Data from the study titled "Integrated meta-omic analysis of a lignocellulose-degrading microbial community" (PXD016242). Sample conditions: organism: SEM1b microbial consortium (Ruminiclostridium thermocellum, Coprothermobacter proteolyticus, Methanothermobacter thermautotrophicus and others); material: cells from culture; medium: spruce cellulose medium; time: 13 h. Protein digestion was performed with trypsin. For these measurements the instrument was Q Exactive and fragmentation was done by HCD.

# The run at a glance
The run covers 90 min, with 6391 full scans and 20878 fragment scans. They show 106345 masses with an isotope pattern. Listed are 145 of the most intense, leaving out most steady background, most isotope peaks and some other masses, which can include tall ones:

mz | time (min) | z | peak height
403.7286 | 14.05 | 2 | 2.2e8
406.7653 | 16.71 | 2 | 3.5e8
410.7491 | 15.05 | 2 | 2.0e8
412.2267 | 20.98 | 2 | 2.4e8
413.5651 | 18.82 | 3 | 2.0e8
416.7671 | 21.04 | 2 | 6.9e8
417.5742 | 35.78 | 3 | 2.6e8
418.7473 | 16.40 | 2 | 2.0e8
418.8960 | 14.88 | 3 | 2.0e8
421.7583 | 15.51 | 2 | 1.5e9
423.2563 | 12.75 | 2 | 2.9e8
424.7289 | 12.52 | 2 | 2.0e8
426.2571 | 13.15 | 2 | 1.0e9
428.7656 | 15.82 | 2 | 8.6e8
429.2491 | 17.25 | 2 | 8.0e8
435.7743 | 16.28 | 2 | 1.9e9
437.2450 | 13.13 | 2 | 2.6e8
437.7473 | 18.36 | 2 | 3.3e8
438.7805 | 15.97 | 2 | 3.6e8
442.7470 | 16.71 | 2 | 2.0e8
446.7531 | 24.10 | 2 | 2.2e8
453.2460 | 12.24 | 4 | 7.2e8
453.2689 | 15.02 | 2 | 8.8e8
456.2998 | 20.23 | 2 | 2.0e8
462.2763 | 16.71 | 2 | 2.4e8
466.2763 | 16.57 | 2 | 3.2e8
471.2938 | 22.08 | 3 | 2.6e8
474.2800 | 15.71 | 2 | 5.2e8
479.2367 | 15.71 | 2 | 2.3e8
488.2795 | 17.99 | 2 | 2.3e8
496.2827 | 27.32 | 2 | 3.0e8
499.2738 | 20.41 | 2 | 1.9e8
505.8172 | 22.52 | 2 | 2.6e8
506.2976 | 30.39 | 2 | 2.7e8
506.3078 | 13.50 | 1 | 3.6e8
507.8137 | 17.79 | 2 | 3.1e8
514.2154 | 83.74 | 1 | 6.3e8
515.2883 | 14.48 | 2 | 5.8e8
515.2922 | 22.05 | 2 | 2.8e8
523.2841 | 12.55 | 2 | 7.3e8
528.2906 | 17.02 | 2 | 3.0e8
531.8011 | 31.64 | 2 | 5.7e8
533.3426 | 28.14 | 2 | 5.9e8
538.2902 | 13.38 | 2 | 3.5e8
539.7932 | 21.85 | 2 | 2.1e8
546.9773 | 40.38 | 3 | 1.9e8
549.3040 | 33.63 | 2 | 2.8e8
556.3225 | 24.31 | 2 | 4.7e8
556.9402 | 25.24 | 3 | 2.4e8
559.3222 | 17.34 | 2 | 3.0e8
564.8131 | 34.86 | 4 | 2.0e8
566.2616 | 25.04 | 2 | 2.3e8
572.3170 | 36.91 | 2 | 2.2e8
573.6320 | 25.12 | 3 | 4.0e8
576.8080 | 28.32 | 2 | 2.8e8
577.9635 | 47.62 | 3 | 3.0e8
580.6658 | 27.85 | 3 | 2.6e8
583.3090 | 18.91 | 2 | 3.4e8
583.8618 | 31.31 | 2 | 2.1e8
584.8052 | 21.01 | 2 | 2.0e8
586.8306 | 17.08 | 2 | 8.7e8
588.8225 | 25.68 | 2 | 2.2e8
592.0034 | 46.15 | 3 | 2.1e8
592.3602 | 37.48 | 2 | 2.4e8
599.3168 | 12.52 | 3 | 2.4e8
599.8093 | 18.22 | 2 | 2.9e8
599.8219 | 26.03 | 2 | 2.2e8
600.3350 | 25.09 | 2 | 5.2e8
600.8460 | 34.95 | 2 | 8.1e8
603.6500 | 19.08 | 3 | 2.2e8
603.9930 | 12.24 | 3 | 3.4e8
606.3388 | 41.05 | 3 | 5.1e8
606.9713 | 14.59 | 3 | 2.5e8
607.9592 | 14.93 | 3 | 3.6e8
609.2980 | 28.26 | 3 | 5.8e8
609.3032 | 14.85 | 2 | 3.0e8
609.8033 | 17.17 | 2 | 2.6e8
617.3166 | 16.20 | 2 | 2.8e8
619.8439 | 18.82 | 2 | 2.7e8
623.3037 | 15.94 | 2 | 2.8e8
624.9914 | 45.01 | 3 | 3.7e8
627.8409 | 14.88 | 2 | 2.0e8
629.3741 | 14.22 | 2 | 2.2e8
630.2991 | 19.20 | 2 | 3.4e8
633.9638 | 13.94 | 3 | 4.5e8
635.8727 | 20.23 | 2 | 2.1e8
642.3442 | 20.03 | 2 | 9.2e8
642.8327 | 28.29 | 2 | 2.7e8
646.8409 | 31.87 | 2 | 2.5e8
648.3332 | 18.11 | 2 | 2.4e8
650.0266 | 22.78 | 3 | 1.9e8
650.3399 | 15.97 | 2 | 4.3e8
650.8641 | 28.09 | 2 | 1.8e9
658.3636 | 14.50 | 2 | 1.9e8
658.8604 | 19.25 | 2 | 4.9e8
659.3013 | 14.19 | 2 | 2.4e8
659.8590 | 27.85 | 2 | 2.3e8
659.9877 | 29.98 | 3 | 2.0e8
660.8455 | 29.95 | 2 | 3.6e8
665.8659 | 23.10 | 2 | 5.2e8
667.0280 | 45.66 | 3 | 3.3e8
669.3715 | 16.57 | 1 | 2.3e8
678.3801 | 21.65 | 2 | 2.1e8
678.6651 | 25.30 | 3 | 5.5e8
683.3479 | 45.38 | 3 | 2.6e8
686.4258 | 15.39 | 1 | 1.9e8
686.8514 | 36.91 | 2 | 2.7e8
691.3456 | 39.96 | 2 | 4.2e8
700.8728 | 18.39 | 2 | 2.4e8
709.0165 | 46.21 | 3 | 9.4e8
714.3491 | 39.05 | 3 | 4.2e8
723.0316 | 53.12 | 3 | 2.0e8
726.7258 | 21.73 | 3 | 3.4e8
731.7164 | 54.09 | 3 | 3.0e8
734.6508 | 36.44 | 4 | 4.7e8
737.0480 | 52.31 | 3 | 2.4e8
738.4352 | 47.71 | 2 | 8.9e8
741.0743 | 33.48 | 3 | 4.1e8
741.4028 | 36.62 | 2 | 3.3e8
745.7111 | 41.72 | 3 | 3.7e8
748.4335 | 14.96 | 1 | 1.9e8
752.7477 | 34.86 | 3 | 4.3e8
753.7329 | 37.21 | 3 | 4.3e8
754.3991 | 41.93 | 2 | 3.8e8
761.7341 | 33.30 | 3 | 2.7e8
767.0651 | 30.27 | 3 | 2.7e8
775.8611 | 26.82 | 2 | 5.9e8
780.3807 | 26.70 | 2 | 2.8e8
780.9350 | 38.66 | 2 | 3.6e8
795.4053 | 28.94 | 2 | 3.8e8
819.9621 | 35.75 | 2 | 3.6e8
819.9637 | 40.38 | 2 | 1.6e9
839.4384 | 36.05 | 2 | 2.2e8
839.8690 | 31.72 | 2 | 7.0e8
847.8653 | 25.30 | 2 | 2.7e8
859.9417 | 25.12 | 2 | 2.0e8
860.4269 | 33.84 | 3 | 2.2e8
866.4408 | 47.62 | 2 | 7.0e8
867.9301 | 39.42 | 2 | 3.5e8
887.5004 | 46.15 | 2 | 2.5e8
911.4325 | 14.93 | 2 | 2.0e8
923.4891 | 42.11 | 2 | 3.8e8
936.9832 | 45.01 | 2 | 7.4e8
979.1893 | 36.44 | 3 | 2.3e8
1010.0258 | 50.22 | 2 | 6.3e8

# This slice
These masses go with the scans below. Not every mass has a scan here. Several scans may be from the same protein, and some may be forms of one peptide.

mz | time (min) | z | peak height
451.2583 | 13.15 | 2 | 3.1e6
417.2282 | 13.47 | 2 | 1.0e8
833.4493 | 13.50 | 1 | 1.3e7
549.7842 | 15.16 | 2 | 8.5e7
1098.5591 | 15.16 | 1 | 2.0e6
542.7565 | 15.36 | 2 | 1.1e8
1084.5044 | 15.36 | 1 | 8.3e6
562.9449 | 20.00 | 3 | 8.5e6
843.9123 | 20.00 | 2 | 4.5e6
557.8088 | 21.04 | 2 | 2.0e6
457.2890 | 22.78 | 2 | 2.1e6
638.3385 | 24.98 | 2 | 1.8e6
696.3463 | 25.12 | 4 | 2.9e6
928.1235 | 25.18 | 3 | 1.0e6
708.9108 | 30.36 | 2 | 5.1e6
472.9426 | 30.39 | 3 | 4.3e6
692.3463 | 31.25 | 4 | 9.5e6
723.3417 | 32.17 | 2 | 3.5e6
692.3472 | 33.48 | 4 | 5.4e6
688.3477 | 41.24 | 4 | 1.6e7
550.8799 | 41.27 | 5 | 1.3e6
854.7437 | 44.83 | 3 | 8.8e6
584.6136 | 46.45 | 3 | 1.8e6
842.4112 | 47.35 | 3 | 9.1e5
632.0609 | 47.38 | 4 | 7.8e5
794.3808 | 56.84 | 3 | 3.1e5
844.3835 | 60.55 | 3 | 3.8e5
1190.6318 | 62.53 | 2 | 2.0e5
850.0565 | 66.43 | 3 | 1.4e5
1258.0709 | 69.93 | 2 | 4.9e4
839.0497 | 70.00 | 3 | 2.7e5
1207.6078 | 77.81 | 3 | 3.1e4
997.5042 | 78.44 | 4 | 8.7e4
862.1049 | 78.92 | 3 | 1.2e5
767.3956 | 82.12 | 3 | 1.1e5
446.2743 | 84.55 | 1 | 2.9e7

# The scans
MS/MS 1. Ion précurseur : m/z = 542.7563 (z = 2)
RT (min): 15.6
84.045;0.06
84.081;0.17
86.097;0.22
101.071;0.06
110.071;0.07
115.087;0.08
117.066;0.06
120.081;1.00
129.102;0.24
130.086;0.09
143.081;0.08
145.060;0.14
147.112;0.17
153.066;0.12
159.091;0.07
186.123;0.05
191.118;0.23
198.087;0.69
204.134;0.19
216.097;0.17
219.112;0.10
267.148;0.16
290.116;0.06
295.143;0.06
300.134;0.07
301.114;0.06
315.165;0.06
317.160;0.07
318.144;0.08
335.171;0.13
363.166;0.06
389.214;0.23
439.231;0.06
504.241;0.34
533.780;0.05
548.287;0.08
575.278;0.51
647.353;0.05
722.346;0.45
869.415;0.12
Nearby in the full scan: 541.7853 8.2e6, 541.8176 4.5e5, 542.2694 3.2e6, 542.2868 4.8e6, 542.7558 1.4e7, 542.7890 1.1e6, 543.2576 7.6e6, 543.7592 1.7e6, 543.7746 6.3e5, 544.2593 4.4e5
Candidates:
  GSAFFADGQGK	99%
Identified fragments:
  84.045 Imm-Q-NH3
  84.081 Imm-K-NH3
  101.071 Imm-Q
  117.066 a2+
  120.081 Imm-F
  129.102 y1-H2O+
  130.086 y1-NH3+
  145.060 b2+
  147.112 y1+
  186.123 y2-H2O+
  191.118 internal AF-CO
  198.087 b3-H2O+
  204.134 y2+
  216.097 b3+
  219.112 internal AF
  267.148 internal FF-CO
  295.143 internal FF
  301.114 internal DGQ
  315.165 y3-NH3+
  335.171 a4+
  363.166 b4+
  389.214 y4+
  504.241 y5+
  575.278 y6+
  722.346 y7+
  869.415 y8+

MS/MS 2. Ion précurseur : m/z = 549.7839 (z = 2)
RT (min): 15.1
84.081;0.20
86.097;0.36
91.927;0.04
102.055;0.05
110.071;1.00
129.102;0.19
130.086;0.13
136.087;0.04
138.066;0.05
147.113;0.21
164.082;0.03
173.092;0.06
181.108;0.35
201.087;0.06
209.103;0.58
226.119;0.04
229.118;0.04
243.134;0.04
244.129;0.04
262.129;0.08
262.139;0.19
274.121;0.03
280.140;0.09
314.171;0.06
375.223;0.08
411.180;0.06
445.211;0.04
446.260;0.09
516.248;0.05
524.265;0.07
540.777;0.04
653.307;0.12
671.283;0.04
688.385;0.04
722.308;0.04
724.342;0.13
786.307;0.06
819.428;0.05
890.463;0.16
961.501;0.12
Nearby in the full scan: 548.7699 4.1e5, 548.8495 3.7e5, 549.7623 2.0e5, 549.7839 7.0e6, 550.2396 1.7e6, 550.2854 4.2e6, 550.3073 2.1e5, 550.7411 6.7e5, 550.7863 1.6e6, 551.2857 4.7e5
Candidates:
  HAAMLEALDK	99%
Identified fragments:
  84.081 Imm-K-NH3
  86.097 Imm-L/I
  102.055 Imm-E
  110.071 Imm-H
  129.102 y1-H2O+
  130.086 y1-NH3+
  147.113 y1+
  173.092 internal EA-CO
  181.108 a2+
  201.087 internal EA
  209.103 b2+
  229.118 internal LD
  243.134 internal LE
  244.129 y2-H2O+
  262.129 b3-H2O+
  262.139 y2+
  274.121 internal AAM
  280.140 b3+
  314.171 internal LEA
  375.223 y3+
  411.180 b4+
  445.211 internal AMLE
  446.260 y4+
  524.265 b5+
  540.777 parent-H2O++
  653.307 b6+
  688.385 y6+
  724.342 b7+
  819.428 y7+
  890.463 y8+
  961.501 y9+

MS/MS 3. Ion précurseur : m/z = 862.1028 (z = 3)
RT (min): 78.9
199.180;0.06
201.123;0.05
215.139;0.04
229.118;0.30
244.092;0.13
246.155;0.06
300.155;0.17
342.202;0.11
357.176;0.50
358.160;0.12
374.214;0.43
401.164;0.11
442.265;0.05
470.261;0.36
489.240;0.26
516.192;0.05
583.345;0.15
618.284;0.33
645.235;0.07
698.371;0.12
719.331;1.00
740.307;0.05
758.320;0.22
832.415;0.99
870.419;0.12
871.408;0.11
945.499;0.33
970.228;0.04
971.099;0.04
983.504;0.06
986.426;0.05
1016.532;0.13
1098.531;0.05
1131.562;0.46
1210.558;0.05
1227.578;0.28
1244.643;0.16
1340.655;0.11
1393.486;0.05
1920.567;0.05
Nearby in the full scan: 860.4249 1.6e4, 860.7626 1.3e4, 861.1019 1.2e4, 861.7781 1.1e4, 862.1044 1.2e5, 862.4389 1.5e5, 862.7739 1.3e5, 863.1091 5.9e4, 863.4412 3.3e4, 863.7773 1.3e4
Candidates:
  LDQILDGDLDELIDALITEDQAR	99%
Identified fragments:
  201.123 a2+
  215.139 internal IT
  229.118 b2+
  244.092 internal DQ
  246.155 y2+
  300.155 internal IDA
  342.202 internal ILD
  357.176 b3+
  358.160 internal LDE
  374.214 y3+
  401.164 internal LDGD
  442.265 a4+
  470.261 b4+
  489.240 y4+
  583.345 b5+
  618.284 y5+
  698.371 b6+
  719.331 y6+
  832.415 y7+
  870.419 b8+
  945.499 y8+
  983.504 b9+
  1016.532 y9+
  1098.531 b10+
  1131.562 y10+
  1227.578 b11+
  1244.643 y11+
  1340.655 b12+

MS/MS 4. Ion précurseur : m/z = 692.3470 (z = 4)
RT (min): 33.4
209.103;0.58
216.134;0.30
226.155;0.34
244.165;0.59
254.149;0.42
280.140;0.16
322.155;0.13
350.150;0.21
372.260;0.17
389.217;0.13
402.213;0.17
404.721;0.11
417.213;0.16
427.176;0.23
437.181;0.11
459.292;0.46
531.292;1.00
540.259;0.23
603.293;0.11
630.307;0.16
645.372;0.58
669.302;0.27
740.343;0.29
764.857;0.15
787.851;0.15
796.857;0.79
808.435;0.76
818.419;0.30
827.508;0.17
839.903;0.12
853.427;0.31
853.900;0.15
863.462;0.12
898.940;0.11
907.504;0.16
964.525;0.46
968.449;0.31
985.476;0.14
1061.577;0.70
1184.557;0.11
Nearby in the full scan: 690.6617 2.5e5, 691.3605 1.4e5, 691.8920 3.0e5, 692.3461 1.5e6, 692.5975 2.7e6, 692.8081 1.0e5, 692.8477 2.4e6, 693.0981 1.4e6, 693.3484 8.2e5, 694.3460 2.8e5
Candidates:
  HAAM(ox)LEALDKYMSDIPGVYWSKPK	99%
Identified fragments:
  209.103 b2+
  216.134 internal SK
  226.155 y2-H2O+
  244.165 y2+
  254.149 internal PGV
  280.140 b3+
  322.155 internal YW-CO
  350.150 internal YW
  372.260 y3+
  402.213 internal WSK
  404.721 y6++
  417.213 internal PGVY
  427.176 b4+
  437.181 internal YWS
  459.292 y4+
  531.292 y9++
  540.259 b5+
  603.293 internal PGVYW
  630.307 b11++
  645.372 y5+
  669.302 b6+
  740.343 b7+
  787.851 b14-H2O++
  796.857 b14++
  808.435 y6+
  853.427 b8+
  907.504 y7+
  964.525 y8+
  968.449 b9+
  1061.577 y9+

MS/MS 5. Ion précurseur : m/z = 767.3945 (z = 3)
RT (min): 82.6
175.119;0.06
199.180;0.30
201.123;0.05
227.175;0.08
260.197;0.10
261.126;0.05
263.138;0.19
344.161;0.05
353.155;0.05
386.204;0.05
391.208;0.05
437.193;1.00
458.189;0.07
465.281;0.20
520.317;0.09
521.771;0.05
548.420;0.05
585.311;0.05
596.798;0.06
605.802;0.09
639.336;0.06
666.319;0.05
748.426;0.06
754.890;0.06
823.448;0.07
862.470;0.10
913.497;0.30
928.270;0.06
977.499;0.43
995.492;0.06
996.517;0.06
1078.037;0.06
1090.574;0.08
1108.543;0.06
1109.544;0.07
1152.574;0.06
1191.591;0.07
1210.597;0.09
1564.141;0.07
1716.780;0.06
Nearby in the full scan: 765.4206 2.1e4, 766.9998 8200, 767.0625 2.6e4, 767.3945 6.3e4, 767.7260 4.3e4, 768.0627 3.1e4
Candidates: no reliable match

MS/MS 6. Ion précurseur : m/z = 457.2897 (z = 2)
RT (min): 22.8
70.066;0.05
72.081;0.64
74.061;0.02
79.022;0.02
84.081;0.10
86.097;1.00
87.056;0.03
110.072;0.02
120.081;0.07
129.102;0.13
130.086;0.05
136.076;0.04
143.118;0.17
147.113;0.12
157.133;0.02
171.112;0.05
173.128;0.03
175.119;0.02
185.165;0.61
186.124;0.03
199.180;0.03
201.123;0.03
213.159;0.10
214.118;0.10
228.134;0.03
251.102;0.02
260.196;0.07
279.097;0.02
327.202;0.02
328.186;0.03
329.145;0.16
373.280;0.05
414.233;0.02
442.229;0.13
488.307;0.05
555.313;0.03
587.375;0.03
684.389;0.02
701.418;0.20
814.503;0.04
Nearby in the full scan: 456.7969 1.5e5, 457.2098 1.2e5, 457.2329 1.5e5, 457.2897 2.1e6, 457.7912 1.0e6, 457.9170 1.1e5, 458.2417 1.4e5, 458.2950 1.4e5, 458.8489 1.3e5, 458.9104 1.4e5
Candidates:
  VINVDLIK	99%
Identified fragments:
  72.081 Imm-V
  84.081 Imm-K-NH3
  86.097 Imm-L/I
  87.056 Imm-N
  129.102 y1-H2O+
  130.086 y1-NH3+
  147.113 y1+
  185.165 a2+
  186.124 internal NV-CO
  213.159 b2+
  214.118 internal NV
  228.134 internal IN
  260.196 y2+
  327.202 b3+
  328.186 internal VDL
  329.145 internal NVD
  373.280 y3+
  442.229 internal INVD
  488.307 y4+
  587.375 y5+
  684.389 y6-NH3+
  701.418 y6+
  814.503 y7+

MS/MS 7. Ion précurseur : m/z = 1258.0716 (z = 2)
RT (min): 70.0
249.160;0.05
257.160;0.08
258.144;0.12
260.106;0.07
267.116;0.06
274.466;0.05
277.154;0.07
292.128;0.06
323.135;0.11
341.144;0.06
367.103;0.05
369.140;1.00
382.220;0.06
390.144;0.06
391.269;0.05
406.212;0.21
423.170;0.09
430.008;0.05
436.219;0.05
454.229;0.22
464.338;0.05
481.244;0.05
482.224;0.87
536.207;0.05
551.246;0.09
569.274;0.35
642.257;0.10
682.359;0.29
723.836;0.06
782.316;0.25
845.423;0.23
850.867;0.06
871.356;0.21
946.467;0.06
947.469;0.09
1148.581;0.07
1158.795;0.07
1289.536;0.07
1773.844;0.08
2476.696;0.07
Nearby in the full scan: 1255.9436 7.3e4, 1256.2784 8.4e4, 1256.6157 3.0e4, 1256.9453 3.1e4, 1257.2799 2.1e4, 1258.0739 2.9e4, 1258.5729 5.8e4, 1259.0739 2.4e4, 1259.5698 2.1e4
Candidates:
  (pyro)-QAADLC(cam)TGAYMQYITYLYMQK	90%
Identified fragments:
  249.160 internal YI-CO
  257.160 y2-H2O+
  258.144 y2-NH3+
  260.106 internal MQ
  277.154 internal YI
  292.128 internal QY
  341.144 a4+
  369.140 b4+
  390.144 internal C(cam)TGA
  406.212 y3+
  423.170 internal YMQ
  454.229 a5+
  482.224 b5+
  569.274 y4+
  642.257 b6+
  682.359 y5+
  782.316 b8-H2O+
  845.423 y6+
  871.356 b9+
  946.467 y7+

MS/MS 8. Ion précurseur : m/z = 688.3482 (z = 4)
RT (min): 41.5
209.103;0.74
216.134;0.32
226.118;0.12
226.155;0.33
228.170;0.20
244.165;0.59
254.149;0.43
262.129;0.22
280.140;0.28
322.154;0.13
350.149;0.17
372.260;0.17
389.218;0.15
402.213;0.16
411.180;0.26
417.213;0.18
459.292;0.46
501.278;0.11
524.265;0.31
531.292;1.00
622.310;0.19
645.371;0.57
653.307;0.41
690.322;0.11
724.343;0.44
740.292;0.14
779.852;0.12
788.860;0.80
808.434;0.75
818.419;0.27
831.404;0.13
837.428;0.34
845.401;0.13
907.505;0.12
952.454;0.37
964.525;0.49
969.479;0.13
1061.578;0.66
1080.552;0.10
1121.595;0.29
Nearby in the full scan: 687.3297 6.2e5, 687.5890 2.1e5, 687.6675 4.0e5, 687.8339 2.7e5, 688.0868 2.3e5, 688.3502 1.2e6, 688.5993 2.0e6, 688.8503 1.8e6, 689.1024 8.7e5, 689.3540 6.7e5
Against scan 4, this peptide measures about 16.00 Da lighter. The peaks in common include that scan's y3+, y4+, y5+, y6+, y7+, y8+, y9+ and y9++. Moved by the same mass: scan 4's b4+ to 411.180, b5+ to 524.265, b6+ to 653.307, b7+ to 724.343, b8+ to 837.428.
Candidates:
  HAAMLEALDKYMSDIPGVYWSKPK	99%
Identified fragments:
  209.103 b2+
  216.134 internal SK
  226.155 y2-H2O+
  244.165 y2+
  254.149 internal PGV
  262.129 b3-H2O+
  280.140 b3+
  322.154 internal YW-CO
  350.149 internal YW
  372.260 y3+
  402.213 internal WSK
  411.180 b4+
  417.213 internal PGVY
  459.292 y4+
  524.265 b5+
  531.292 y9++
  622.310 b11++
  645.371 y5+
  653.307 b6+
  690.322 internal PGVYWS
  724.343 b7+
  779.852 b14-H2O++
  788.860 b14++
  808.434 y6+
  837.428 b8+
  845.401 b15++
  907.505 y7+
  952.454 b9+
  964.525 y8+
  1061.578 y9+
  1080.552 b10+

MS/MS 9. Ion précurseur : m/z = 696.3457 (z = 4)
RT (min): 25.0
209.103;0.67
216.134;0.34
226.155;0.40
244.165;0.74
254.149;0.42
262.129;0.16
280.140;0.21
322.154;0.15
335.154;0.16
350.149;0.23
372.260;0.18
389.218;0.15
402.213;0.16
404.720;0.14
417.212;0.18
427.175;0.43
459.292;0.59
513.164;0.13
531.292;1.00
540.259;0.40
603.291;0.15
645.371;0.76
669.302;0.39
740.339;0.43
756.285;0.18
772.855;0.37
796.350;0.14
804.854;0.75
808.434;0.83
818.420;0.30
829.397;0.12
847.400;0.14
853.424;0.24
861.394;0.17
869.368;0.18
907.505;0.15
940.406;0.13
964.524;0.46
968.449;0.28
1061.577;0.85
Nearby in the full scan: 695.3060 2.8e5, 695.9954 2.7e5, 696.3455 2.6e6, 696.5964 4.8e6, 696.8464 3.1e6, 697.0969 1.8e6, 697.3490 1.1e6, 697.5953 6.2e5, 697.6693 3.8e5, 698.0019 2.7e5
Against scan 4, this peptide measures about 15.99 Da heavier. Shared peaks include that scan's y4+, y5+, y6+, y6++, y7+, y8+, y9+ and y9++. Moved by the same mass, divided by the ion's charge: that scan's b14++ to 804.854.
Candidates:
  HAAM(ox)LEALDKYM(ox)SDIPGVYWSKPK	99%
Identified fragments:
  209.103 b2+
  216.134 internal SK
  226.155 y2-H2O+
  244.165 y2+
  254.149 internal PGV
  262.129 b3-H2O+
  280.140 b3+
  322.154 internal YW-CO
  335.154 b6++
  350.149 internal YW
  372.260 y3+
  402.213 internal WSK
  404.720 y6++
  417.212 internal PGVY
  427.175 b4+
  459.292 y4+
  513.164 internal YM(ox)SD
  531.292 y9++
  540.259 b5+
  603.291 internal PGVYW
  645.371 y5+
  669.302 b6+
  740.339 b7+
  804.854 b14++
  808.434 y6+
  853.424 b8+
  861.394 b15++
  907.505 y7+
  964.524 y8+
  968.449 b9+
  1061.577 y9+

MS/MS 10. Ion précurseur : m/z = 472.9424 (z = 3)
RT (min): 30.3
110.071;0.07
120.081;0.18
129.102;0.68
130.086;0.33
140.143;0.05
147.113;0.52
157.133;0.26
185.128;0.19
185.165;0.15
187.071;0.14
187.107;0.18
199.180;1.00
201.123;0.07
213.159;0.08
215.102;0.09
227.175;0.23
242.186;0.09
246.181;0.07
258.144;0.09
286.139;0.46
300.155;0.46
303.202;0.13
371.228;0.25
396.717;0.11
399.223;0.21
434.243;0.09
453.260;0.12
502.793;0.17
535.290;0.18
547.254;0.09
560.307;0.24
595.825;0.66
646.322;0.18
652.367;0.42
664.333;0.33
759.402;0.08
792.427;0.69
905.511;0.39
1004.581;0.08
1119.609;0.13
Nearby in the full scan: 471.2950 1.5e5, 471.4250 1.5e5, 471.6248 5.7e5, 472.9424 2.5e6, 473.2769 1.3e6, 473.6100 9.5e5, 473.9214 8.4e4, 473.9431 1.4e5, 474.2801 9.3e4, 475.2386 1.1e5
Candidates:
  ILADVIKETMGVK	99%
Identified fragments:
  129.102 y1-H2O+
  130.086 y1-NH3+
  147.113 y1+
  157.133 internal LA-CO
  185.128 internal LA
  185.165 internal VI-CO
  187.071 internal AD
  187.107 internal DV-CO
  199.180 a2+
  213.159 internal VI
  215.102 internal DV
  227.175 b2+
  242.186 internal IK
  246.181 y2+
  258.144 internal KE
  286.139 internal ADV
  300.155 internal LAD
  303.202 y3+
  371.228 internal IKE
  396.717 y7++
  399.223 internal LADV
  434.243 y4+
  453.260 y8++
  502.793 y9++
  535.290 y5+
  560.307 y10++
  595.825 y11++
  646.322 y6-H2O+
  652.367 y12++
  664.333 y6+
  792.427 y7+
  905.511 y8+
  1004.581 y9+
  1119.609 y10+

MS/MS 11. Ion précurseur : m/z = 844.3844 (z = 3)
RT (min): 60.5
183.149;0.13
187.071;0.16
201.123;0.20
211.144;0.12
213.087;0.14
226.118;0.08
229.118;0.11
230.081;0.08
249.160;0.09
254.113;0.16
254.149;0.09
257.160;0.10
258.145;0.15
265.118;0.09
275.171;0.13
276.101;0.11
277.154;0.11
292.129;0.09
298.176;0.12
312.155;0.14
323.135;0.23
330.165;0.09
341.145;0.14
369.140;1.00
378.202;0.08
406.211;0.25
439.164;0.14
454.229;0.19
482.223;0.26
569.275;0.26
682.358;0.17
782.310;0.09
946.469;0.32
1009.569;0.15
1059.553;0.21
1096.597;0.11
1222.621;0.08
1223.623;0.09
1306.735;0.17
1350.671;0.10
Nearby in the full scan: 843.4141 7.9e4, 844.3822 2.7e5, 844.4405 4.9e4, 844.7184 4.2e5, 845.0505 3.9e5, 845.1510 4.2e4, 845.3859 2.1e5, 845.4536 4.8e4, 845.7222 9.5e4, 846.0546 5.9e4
Compared with scan 7, the neutral mass is about 16.00 Da heavier. The peaks in common include that scan's b4+, b5+, y3+, y4+, y5+ and y7+.
Candidates:
  (pyro)-QAADLC(cam)TGAYM(ox)QYITYLYMQK	99%
Identified fragments:
  187.071 internal AD
  201.123 internal DL-CO
  226.118 a3+
  229.118 internal DL
  249.160 internal YI-CO
  254.113 b3+
  257.160 y2-H2O+
  258.145 y2-NH3+
  265.118 internal TY
  275.171 y2+
  276.101 internal M(ox)Q
  277.154 internal YI
  292.129 internal QY
  341.145 a4+
  369.140 b4+
  378.202 internal YIT
  406.211 y3+
  439.164 internal YM(ox)Q
  454.229 a5+
  482.223 b5+
  569.275 y4+
  682.358 y5+
  782.310 b8-H2O+
  946.469 y7+
  1059.553 y8+
  1222.621 y9+
  1223.623 y9+ isotope
  1350.671 y10+

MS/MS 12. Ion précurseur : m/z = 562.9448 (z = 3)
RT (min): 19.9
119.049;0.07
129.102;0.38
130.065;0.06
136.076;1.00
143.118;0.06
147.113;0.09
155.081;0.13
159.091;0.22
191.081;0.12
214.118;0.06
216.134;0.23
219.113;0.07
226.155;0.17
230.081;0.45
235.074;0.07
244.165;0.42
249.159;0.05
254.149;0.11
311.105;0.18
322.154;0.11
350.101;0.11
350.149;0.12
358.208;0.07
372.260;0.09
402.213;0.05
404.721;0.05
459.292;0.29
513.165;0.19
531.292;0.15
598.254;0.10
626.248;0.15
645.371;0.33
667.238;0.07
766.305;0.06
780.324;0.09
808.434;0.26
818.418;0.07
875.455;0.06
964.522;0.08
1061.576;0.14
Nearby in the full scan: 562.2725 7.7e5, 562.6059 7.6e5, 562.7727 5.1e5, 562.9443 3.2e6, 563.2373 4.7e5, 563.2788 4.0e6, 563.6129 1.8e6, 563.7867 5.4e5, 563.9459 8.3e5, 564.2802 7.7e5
Relative to scan 4, the neutral mass is about 1079.55 Da lighter. Recurring here: scan 4's y3+, y4+, y5+, y6+, y6++, y8+, y9+ and y9++.
Candidates:
  YM(ox)SDIPGVYWSKPK	99%
Identified fragments:
  129.102 y1-H2O+
  136.076 Imm-Y
  147.113 y1+
  155.081 internal PG
  159.091 Imm-W
  216.134 internal SK
  226.155 y2-H2O+
  235.074 internal M(ox)S
  244.165 y2+
  254.149 internal PGV
  311.105 b2+
  322.154 internal YW-CO
  350.101 internal M(ox)SD
  350.149 internal YW
  372.260 y3+
  402.213 internal WSK
  404.721 y6++
  459.292 y4+
  513.165 b4+
  531.292 y9++
  598.254 a5+
  626.248 b5+
  645.371 y5+
  780.324 b7+
  808.434 y6+
  964.522 y8+
  1061.576 y9+

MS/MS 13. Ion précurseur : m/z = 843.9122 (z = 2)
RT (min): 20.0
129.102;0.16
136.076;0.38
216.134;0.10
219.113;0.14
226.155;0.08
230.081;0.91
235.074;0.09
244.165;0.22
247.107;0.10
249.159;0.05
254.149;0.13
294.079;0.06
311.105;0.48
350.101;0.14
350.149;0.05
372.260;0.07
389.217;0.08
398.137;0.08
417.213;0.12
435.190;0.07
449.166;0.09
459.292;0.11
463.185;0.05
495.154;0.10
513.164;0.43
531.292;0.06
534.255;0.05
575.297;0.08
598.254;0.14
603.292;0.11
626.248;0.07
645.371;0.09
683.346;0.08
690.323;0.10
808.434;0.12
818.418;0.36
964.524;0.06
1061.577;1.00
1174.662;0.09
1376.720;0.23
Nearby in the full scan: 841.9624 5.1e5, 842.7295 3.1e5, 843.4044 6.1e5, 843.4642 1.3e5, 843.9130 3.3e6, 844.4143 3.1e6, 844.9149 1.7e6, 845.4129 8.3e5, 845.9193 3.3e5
Same neutral mass as scan 12, at another charge and at about the same time. The peaks in common include that scan's y2+, y3+, y4+, y5+, y6+, y8+, y9+ and y9++.
Candidates:
  YM(ox)SDIPGVYWSKPK	99%
Identified fragments:
  129.102 y1-H2O+
  136.076 Imm-Y
  216.134 internal SK
  226.155 y2-H2O+
  235.074 internal M(ox)S
  244.165 y2+
  247.107 b2-CH4SO+
  254.149 internal PGV
  311.105 b2+
  350.101 internal M(ox)SD
  350.149 internal YW
  372.260 y3+
  398.137 b3+
  417.213 internal PGVY
  449.166 b4-CH4SO+
  459.292 y4+
  463.185 internal M(ox)SDI
  495.154 b4-H2O+
  513.164 b4+
  531.292 y9++
  598.254 a5+
  603.292 internal PGVYW
  626.248 b5+
  645.371 y5+
  690.323 internal PGVYWS
  808.434 y6+
  964.524 y8+
  1061.577 y9+
  1174.662 y10+
  1376.720 y12+

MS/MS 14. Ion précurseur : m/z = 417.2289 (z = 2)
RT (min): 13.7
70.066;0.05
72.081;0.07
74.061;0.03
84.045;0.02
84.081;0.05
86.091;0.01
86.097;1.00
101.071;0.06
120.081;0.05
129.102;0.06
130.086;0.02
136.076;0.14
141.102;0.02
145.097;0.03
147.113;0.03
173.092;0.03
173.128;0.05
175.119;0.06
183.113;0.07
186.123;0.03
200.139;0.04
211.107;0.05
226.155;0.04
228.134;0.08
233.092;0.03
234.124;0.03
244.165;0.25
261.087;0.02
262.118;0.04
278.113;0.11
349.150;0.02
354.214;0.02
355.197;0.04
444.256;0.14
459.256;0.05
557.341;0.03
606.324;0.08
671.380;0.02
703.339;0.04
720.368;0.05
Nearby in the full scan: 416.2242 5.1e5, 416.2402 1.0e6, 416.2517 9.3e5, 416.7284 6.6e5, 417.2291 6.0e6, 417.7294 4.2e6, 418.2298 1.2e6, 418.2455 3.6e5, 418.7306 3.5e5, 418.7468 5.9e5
Candidates:
  LNFSQPK	99%
Identified fragments:
  70.066 Imm-P
  84.045 Imm-Q-NH3
  84.081 Imm-K-NH3
  86.097 Imm-L/I
  101.071 Imm-Q
  120.081 Imm-F
  129.102 y1-H2O+
  130.086 y1-NH3+
  147.113 y1+
  200.139 a2+
  211.107 b2-NH3+
  226.155 y2-H2O+
  228.134 b2+
  234.124 internal NF-CO
  244.165 y2+
  262.118 internal NF
  349.150 internal NFS
  354.214 y3-H2O+
  355.197 y3-NH3+
  459.256 y4+
  606.324 y5+
  703.339 y6-NH3+
  720.368 y6+

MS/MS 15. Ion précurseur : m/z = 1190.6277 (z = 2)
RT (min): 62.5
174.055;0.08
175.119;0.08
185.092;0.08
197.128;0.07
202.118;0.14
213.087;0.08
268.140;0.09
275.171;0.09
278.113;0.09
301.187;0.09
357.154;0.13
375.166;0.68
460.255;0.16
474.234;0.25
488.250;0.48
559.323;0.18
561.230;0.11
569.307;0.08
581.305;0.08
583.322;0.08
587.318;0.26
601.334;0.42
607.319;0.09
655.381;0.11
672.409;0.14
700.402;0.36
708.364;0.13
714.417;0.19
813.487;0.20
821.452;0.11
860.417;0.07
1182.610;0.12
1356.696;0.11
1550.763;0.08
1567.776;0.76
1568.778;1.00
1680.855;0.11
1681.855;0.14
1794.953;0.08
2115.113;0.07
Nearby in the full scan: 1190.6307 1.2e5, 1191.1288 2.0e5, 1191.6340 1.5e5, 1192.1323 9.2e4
Candidates: unknown

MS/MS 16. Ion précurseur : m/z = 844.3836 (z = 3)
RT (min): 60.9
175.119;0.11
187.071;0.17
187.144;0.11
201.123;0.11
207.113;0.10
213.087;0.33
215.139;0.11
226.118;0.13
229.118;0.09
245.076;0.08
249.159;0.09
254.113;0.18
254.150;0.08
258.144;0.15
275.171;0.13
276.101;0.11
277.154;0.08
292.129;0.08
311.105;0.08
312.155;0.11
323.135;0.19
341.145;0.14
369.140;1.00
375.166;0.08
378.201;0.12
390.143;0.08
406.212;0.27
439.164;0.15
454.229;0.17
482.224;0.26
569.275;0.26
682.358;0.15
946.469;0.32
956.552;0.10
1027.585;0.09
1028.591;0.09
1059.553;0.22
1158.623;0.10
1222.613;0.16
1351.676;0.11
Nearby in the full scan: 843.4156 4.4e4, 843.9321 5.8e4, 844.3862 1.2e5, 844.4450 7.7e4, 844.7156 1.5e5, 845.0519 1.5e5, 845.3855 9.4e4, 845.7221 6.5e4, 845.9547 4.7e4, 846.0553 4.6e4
The same precursor as scan 11 and at about the same time. Recurring here: scan 11's b5+, y2+, y3+, y4+, y5+, y7+, y8+ and y9+.
Candidates:
  (pyro)-QAADLC(cam)TGAYM(ox)QYITYLYMQK	99%
Identified fragments:
  187.071 internal AD
  187.144 internal IT-CO
  201.123 internal DL-CO
  215.139 internal IT
  226.118 a3+
  229.118 internal DL
  249.159 internal YI-CO
  254.113 b3+
  258.144 y2-NH3+
  275.171 y2+
  276.101 internal M(ox)Q
  277.154 internal YI
  292.129 internal QY
  311.105 internal YM(ox)
  341.145 a4+
  369.140 b4+
  375.166 internal LC(cam)T
  378.201 internal YIT
  390.143 internal C(cam)TGA
  406.212 y3+
  439.164 internal YM(ox)Q
  454.229 a5+
  482.224 b5+
  569.275 y4+
  682.358 y5+
  946.469 y7+
  1059.553 y8+
  1222.613 y9+

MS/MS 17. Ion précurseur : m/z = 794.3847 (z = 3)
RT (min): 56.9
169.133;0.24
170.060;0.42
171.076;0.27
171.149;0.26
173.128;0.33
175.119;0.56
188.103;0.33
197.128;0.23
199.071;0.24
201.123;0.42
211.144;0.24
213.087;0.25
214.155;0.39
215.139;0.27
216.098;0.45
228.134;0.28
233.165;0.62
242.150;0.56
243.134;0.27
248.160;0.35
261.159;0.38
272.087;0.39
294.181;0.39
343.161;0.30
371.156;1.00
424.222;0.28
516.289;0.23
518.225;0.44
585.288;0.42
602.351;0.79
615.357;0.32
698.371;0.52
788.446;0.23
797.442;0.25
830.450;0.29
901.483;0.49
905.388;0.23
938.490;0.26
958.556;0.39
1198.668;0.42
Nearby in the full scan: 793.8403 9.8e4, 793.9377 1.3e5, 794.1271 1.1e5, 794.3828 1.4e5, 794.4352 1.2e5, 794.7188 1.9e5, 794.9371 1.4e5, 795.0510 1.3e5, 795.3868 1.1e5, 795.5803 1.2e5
Candidates:
  DPVTFSEEVYNQAANTVNNLR	90%
Identified fragments:
  175.119 y1+
  213.087 b2+
  516.289 y4+
  615.357 y5+
  830.450 y7+
  901.483 y8+
  905.388 b8+

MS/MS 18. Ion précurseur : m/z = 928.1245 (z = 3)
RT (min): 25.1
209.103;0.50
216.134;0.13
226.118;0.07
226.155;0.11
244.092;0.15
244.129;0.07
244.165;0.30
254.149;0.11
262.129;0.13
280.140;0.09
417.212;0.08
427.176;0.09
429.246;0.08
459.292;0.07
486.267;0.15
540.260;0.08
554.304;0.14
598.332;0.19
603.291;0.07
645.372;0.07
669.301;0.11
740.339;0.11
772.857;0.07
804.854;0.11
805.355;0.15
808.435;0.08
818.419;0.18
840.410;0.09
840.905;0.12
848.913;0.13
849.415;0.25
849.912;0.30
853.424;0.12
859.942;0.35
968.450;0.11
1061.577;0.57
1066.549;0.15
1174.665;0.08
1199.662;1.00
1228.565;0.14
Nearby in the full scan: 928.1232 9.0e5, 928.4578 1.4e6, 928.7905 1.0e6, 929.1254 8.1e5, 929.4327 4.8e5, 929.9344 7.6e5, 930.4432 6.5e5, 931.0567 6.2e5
Same neutral mass as scan 9, in a different charge state and at about the same time. Shared peaks include that scan's b8+, b9+, b14++, y2+, y4+, y5+, y6+ and y9+.
Candidates:
  HAAM(ox)LEALDKYM(ox)SDIPGVYWSKPK	99%
Identified fragments:
  209.103 b2+
  226.155 y2-H2O+
  244.165 y2+
  254.149 internal PGV
  262.129 b3-H2O+
  280.140 b3+
  417.212 internal PGVY
  427.176 b4+
  459.292 y4+
  540.260 b5+
  603.291 internal PGVYW
  645.372 y5+
  669.301 b6+
  740.339 b7+
  804.854 b14++
  805.355 b14++ isotope
  808.435 y6+
  853.424 b8+
  968.450 b9+
  1061.577 y9+
  1174.665 y10+

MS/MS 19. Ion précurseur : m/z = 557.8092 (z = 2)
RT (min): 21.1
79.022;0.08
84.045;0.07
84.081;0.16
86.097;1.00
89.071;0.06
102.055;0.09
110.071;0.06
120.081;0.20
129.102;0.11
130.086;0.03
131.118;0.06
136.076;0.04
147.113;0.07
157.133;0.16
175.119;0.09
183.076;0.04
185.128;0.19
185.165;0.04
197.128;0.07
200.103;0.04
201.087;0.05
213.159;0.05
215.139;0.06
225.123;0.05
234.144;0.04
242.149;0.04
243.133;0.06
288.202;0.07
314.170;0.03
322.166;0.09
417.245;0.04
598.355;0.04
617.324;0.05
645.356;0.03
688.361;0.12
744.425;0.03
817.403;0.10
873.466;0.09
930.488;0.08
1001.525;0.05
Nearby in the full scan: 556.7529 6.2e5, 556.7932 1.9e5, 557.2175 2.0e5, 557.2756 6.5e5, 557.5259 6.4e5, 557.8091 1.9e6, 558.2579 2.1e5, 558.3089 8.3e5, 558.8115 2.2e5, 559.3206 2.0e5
Candidates:
  IALEAAEELR	99%
Identified fragments:
  84.045 Imm-E-H2O
  86.097 Imm-L/I
  102.055 Imm-E
  157.133 a2+
  175.119 y1+
  183.076 internal EA-H2O
  185.128 b2+
  201.087 internal EA
  215.139 internal LE-CO
  225.123 internal LE-H2O
  243.133 internal LE
  288.202 y2+
  314.170 internal ALE
  417.245 y3+
  617.324 y5+
  688.361 y6+
  817.403 y7+
  930.488 y8+
  1001.525 y9+

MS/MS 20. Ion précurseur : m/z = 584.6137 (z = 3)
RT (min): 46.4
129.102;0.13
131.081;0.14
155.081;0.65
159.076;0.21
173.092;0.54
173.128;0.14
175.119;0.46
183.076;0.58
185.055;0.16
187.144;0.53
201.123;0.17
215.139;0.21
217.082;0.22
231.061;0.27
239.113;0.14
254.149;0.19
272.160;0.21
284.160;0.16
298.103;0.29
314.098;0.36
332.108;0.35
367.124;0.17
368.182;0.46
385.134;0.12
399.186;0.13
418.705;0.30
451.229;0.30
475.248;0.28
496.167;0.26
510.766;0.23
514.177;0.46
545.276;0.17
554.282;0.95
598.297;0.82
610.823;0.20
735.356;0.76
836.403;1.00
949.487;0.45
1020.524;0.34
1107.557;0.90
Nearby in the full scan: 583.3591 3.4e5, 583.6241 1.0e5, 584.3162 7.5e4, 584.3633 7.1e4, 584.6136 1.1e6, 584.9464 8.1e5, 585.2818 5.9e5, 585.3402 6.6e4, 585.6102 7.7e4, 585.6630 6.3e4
Candidates:
  EADDTISALTHFFER	99%
Identified fragments:
  131.081 internal SA-CO
  159.076 internal SA
  173.092 a2+
  173.128 internal IS-CO
  175.119 y1+
  183.076 b2-H2O+
  187.144 internal TI-CO
  201.123 internal IS
  215.139 internal TI
  217.082 internal DT
  231.061 internal DD
  239.113 internal TH
  254.149 internal ISA-H2O
  272.160 internal ISA
  298.103 b3-H2O+
  314.098 internal DDT-H2O
  332.108 internal DDT
  368.182 y5++
  418.705 y6++
  451.229 y3+
  475.248 y7++
  510.766 y8++
  514.177 b5-H2O+
  545.276 y9-H2O++
  554.282 y9++
  598.297 y4+
  610.823 y10++
  735.356 y5+
  836.403 y6+
  949.487 y7+
  1020.524 y8+
  1107.557 y9+

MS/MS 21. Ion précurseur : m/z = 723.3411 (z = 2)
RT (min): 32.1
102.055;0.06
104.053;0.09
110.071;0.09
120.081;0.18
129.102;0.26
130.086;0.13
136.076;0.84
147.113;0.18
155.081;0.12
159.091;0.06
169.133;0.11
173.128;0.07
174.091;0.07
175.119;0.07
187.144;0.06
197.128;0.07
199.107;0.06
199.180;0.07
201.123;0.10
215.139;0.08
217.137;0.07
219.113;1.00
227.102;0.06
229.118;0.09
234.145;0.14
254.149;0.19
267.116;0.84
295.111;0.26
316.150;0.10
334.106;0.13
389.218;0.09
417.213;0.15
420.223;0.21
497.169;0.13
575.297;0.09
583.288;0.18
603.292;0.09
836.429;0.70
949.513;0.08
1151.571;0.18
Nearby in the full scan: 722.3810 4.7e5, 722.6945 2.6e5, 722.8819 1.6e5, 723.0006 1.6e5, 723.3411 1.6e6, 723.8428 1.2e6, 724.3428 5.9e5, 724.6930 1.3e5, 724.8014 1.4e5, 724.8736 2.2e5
Candidates:
  YMSDIPGVYWSK	99%
Identified fragments:
  104.053 Imm-M
  129.102 y1-H2O+
  130.086 y1-NH3+
  136.076 Imm-Y
  147.113 y1+
  155.081 internal PG
  159.091 Imm-W
  201.123 internal DI-CO
  229.118 internal DI
  234.145 y2+
  254.149 internal PGV
  267.116 a2+
  295.111 b2+
  316.150 internal SDI
  334.106 internal MSD
  417.213 internal PGVY
  420.223 y3+
  497.169 b4+
  583.288 y4+
  603.292 internal PGVYW
  836.429 y7+
  949.513 y8+
  1151.571 y10+

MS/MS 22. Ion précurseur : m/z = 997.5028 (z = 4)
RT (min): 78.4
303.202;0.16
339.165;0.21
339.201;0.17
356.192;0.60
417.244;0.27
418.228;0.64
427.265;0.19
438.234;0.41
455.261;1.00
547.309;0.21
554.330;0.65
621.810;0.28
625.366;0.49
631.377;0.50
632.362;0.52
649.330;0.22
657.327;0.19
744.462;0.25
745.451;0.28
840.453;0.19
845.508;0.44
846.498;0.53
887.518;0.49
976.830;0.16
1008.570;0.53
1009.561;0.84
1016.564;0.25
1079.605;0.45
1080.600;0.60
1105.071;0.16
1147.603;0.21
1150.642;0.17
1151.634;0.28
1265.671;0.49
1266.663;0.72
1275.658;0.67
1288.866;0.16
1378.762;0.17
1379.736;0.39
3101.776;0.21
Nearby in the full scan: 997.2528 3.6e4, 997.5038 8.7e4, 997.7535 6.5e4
Candidates: no confident match

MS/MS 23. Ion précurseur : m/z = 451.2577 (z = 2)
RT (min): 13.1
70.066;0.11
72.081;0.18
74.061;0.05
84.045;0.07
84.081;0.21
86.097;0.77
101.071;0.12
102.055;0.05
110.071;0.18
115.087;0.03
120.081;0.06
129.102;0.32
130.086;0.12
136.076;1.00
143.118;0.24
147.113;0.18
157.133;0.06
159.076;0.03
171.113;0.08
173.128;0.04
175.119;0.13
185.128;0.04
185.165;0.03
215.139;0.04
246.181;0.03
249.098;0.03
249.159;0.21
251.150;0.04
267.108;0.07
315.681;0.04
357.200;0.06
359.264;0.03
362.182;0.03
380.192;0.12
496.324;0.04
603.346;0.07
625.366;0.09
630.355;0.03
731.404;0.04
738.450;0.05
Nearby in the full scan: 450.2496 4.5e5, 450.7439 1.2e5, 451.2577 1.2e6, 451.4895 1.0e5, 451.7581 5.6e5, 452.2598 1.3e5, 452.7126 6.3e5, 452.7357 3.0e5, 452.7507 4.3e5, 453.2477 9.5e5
Candidates:
  GLQTEVVR	40%
  anything else	60%
Identified fragments:
  72.081 Imm-V
  74.061 Imm-T
  84.045 Imm-E-H2O
  86.097 Imm-L/I
  101.071 Imm-Q
  102.055 Imm-E
  143.118 a2+
  171.113 b2+
  175.119 y1+
  357.200 y6-H2O++
  603.346 y5+
  731.404 y6+

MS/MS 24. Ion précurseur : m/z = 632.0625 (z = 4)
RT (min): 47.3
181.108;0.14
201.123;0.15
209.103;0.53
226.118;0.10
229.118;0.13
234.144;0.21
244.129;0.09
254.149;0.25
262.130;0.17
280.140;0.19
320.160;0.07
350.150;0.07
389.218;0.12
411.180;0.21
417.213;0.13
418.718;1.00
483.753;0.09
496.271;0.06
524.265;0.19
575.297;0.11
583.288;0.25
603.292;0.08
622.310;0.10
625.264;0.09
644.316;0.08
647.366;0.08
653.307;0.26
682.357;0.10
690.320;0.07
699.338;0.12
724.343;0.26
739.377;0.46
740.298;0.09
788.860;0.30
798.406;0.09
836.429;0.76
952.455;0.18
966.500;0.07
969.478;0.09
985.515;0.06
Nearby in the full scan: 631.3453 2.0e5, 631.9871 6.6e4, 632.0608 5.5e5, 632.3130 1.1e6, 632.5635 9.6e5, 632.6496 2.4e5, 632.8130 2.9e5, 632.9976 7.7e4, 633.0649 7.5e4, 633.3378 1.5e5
Against scan 8, this peptide measures about 225.14 Da lighter. Recurring here: scan 8's b3+, b4+, b5+, b6+, b7+, b9+, b11++ and b14++. Shifted by that mass: scan 8's y4+ to 234.144 (y2+ here), y6+ to 583.288 (y4+ here), y7+ to 682.357 (y5+ here), y8+ to 739.377 (y6+ here), y9+ to 836.429 (y7+ here).
Candidates:
  HAAMLEALDKYMSDIPGVYWSK	99%
Identified fragments:
  181.108 a2+
  201.123 internal LD-CO
  209.103 b2+
  229.118 internal LD
  234.144 y2+
  244.129 internal DK
  254.149 internal PGV
  262.130 b3-H2O+
  280.140 b3+
  320.160 internal GVY
  350.150 internal YW
  411.180 b4+
  417.213 internal PGVY
  418.718 y7++
  496.271 a5+
  524.265 b5+
  583.288 y4+
  603.292 internal PGVYW
  622.310 b11++
  653.307 b6+
  682.357 y5+
  690.320 internal PGVYWS
  724.343 b7+
  739.377 y6+
  788.860 b14++
  836.429 y7+
  952.455 b9+

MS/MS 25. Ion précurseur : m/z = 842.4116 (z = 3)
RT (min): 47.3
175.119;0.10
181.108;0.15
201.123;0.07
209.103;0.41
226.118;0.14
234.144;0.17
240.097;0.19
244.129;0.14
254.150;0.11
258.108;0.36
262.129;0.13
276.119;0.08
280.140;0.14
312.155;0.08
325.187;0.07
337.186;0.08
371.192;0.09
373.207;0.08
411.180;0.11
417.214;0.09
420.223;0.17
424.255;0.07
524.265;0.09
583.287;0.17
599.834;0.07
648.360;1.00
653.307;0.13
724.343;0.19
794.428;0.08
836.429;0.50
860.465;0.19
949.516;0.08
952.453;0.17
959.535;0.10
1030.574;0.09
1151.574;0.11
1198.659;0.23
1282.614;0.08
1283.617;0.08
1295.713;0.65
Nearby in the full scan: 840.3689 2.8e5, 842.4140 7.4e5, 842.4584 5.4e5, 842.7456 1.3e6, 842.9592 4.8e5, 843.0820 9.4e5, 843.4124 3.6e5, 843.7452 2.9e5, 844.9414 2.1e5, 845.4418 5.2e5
The same neutral mass as scan 24, at another charge and at about the same time. Shared peaks include that scan's b4+, b5+, b6+, b7+, b9+, y2+, y4+ and y7+.
Candidates:
  HAAMLEALDKYMSDIPGVYWSK	99%
Identified fragments:
  181.108 a2+
  209.103 b2+
  234.144 y2+
  254.150 internal PGV
  262.129 b3-H2O+
  280.140 b3+
  411.180 b4+
  417.214 internal PGVY
  420.223 y3+
  524.265 b5+
  583.287 y4+
  653.307 b6+
  724.343 b7+
  836.429 y7+
  949.516 y8+
  952.453 b9+
  1151.574 y10+
  1282.614 y11+
  1283.617 y11+ isotope

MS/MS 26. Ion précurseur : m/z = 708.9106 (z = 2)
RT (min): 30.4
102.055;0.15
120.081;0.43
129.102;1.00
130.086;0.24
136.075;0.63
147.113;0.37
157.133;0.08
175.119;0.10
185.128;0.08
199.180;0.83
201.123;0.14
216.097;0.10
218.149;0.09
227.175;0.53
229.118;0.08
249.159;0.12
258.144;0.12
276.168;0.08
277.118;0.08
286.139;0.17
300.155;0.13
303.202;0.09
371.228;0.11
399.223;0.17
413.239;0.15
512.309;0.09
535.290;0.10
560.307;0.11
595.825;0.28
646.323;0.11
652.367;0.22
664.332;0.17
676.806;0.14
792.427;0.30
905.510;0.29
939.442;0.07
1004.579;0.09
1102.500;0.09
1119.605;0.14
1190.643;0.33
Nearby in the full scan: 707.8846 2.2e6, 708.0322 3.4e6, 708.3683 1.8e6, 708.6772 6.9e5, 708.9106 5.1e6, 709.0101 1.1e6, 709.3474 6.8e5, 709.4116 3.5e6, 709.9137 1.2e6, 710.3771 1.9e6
Same neutral mass as scan 10, in a different charge state and at about the same time. Shared peaks include that scan's y6+, y7+, y8+, y9+, y10+, y10++, y11++ and y12++.
Candidates:
  ILADVIKETMGVK	99%
Identified fragments:
  102.055 Imm-E
  129.102 y1-H2O+
  130.086 y1-NH3+
  147.113 y1+
  157.133 internal LA-CO
  185.128 internal LA
  199.180 a2+
  227.175 b2+
  258.144 internal KE
  286.139 internal ADV
  300.155 internal LAD
  303.202 y3+
  371.228 internal IKE
  399.223 internal LADV
  413.239 b4+
  512.309 b5+
  535.290 y5+
  560.307 y10++
  595.825 y11++
  646.323 y6-H2O+
  652.367 y12++
  664.332 y6+
  792.427 y7+
  905.510 y8+
  1004.579 y9+
  1119.605 y10+
  1190.643 y11+

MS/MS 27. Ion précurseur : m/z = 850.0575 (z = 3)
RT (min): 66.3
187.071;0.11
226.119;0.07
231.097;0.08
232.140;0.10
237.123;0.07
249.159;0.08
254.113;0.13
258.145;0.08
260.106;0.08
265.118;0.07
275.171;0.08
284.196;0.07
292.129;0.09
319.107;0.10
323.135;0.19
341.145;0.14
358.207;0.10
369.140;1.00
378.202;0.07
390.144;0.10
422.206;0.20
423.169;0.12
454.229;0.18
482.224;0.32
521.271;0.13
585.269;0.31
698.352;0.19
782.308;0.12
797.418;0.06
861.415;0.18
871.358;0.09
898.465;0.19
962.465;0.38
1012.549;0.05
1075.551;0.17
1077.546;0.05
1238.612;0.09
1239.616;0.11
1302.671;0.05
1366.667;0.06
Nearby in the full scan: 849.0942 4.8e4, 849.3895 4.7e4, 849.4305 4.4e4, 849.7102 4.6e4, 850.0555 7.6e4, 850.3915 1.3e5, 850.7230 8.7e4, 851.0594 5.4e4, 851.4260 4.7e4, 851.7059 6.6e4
Candidates:
  QAADLC(cam)TGAYMQYITYLYM(ox)QK	90%
Identified fragments:
  187.071 internal AD
  237.123 internal TY-CO
  254.113 b3-NH3+
  258.145 y2-NH3+
  260.106 internal MQ
  265.118 internal TY
  275.171 y2+
  292.129 internal QY
  319.107 internal C(cam)TG
  358.207 y3-CH4SO+
  369.140 b4-NH3+
  378.202 internal YIT
  390.144 internal C(cam)TGA
  422.206 y3+
  423.169 internal YMQ
  482.224 b5-NH3+
  521.271 y4-CH4SO+
  585.269 y4+
  698.352 y5+
  797.418 y6-CH4SO+
  861.415 y6+
  871.358 b9-NH3+
  898.465 y7-CH4SO+
  962.465 y7+
  1075.551 y8+
  1238.612 y9+
  1239.616 y9+ isotope
  1302.671 y10-CH4SO+
  1366.667 y10+

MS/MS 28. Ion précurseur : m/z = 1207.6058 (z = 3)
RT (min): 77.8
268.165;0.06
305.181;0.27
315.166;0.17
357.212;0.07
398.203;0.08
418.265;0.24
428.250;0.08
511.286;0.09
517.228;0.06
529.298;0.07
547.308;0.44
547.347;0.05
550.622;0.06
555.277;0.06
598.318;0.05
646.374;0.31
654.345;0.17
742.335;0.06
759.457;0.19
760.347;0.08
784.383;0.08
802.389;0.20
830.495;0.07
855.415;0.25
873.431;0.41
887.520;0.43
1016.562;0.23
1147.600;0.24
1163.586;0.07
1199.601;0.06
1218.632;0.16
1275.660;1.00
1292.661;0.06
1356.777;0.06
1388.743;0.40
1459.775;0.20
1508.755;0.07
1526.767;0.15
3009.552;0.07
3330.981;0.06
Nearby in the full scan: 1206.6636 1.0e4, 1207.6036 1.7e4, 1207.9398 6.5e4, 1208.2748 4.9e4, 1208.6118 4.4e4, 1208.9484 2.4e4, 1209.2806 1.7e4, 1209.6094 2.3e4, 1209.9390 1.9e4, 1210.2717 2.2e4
Candidates: none found

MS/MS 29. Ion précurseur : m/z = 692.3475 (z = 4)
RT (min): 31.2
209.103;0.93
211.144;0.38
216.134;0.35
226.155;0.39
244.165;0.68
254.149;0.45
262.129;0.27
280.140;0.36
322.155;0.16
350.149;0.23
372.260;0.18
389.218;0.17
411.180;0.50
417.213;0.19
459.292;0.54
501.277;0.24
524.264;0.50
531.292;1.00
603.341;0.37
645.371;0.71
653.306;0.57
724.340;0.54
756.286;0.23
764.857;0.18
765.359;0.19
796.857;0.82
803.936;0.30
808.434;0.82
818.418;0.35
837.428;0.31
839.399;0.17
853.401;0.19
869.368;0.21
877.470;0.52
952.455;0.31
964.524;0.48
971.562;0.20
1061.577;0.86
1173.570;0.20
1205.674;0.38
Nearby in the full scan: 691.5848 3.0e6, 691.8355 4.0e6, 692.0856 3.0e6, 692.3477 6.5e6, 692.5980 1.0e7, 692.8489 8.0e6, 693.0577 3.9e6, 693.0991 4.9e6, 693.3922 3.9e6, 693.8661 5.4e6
Same precursor as scan 4, but 2 min earlier. A modification may sit on another residue here, which would move the fragments between the two sites. Recurring here: scan 4's y2+, y3+, y4+, y5+, y6+, y8+, y9+ and y9++.
Candidates:
  HAAMLEALDKYM(ox)SDIPGVYWSKPK	99%
Identified fragments:
  209.103 b2+
  211.144 internal IP
  216.134 internal SK
  226.155 y2-H2O+
  244.165 y2+
  254.149 internal PGV
  262.129 b3-H2O+
  280.140 b3+
  322.155 internal YW-CO
  350.149 internal YW
  372.260 y3+
  411.180 b4+
  417.213 internal PGVY
  459.292 y4+
  524.264 b5+
  531.292 y9++
  645.371 y5+
  653.306 b6+
  724.340 b7+
  796.857 b14++
  808.434 y6+
  837.428 b8+
  853.401 b15++
  952.455 b9+
  964.524 y8+
  1061.577 y9+

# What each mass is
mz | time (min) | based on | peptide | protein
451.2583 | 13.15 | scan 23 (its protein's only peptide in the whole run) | GLQTEVVR (only a guess) | AMP-dependent synthetase and ligase (A3DBP5), if the peptide is right (rests on one peptide)
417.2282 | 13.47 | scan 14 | LNFSQPK | Aminotransferase, class I (B5Y814)
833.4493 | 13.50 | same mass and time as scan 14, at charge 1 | LNFSQPK | Aminotransferase, class I (B5Y814)
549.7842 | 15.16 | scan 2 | HAAMLEALDK | Aminotransferase, class I (B5Y814)
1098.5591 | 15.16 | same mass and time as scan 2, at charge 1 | HAAMLEALDK | Aminotransferase, class I (B5Y814)
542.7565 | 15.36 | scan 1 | GSAFFADGQGK | Aminotransferase, class I (B5Y814)
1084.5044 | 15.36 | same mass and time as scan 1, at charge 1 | GSAFFADGQGK | Aminotransferase, class I (B5Y814)
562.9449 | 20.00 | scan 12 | YM(ox)SDIPGVYWSKPK | Aminotransferase, class I (B5Y814)
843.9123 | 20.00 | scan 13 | YM(ox)SDIPGVYWSKPK | Aminotransferase, class I (B5Y814)
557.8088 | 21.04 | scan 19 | IALEAAEELR | dnaN
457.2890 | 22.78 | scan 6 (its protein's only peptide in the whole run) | VINVDLIK | Uncharacterized protein (A3DDJ9) (rests on one peptide)
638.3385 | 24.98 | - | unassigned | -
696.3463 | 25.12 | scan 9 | HAAM(ox)LEALDKYM(ox)SDIPGVYWSKPK | Aminotransferase, class I (B5Y814)
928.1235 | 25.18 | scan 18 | HAAM(ox)LEALDKYM(ox)SDIPGVYWSKPK | Aminotransferase, class I (B5Y814)
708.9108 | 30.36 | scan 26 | ILADVIKETMGVK | Aminotransferase, class I (B5Y814)
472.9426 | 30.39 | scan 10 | ILADVIKETMGVK | Aminotransferase, class I (B5Y814)
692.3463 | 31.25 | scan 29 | HAAMLEALDKYM(ox)SDIPGVYWSKPK | Aminotransferase, class I (B5Y814)
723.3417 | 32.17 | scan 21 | YMSDIPGVYWSK | Aminotransferase, class I (B5Y814)
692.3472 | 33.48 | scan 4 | HAAM(ox)LEALDKYMSDIPGVYWSKPK | Aminotransferase, class I (B5Y814)
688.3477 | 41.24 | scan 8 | HAAMLEALDKYMSDIPGVYWSKPK | Aminotransferase, class I (B5Y814)
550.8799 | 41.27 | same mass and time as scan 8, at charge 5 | HAAMLEALDKYMSDIPGVYWSKPK | Aminotransferase, class I (B5Y814)
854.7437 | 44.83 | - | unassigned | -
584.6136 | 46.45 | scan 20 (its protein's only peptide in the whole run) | EADDTISALTHFFER | polA (rests on one peptide)
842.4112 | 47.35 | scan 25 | HAAMLEALDKYMSDIPGVYWSK | Aminotransferase, class I (B5Y814)
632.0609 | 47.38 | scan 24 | HAAMLEALDKYMSDIPGVYWSK | Aminotransferase, class I (B5Y814)
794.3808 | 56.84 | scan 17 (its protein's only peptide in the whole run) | DPVTFSEEVYNQAANTVNNLR | cysS (rests on one peptide)
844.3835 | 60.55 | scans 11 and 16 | (pyro)-QAADLC(cam)TGAYM(ox)QYITYLYMQK | Aminotransferase, class I (B5Y814)
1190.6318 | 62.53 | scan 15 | unassigned | -
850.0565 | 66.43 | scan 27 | QAADLC(cam)TGAYMQYITYLYM(ox)QK | Aminotransferase, class I (B5Y814)
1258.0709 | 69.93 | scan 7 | (pyro)-QAADLC(cam)TGAYMQYITYLYMQK | Aminotransferase, class I (B5Y814)
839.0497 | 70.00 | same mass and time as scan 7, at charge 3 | (pyro)-QAADLC(cam)TGAYMQYITYLYMQK | Aminotransferase, class I (B5Y814)
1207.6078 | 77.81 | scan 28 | unassigned | -
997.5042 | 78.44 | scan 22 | unassigned | -
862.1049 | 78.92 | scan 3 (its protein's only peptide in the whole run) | LDQILDGDLDELIDALITEDQAR | prfA (rests on one peptide)
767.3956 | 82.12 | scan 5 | unassigned | -
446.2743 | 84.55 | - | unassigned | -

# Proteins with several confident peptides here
- Scans 1, 2, 4, 7, 8, 9, 10, 11, 12, 13, 14, 16, 18, 21, 24, 25, 26, 27 and 29: 9 peptides of Aminotransferase, class I (COPRO5265_0556, B5Y814, Coprothermobacter proteolyticus). These scans cover residues 270-290, 308-331, 363-373, 378-384 and 394-406 of its 406 residues.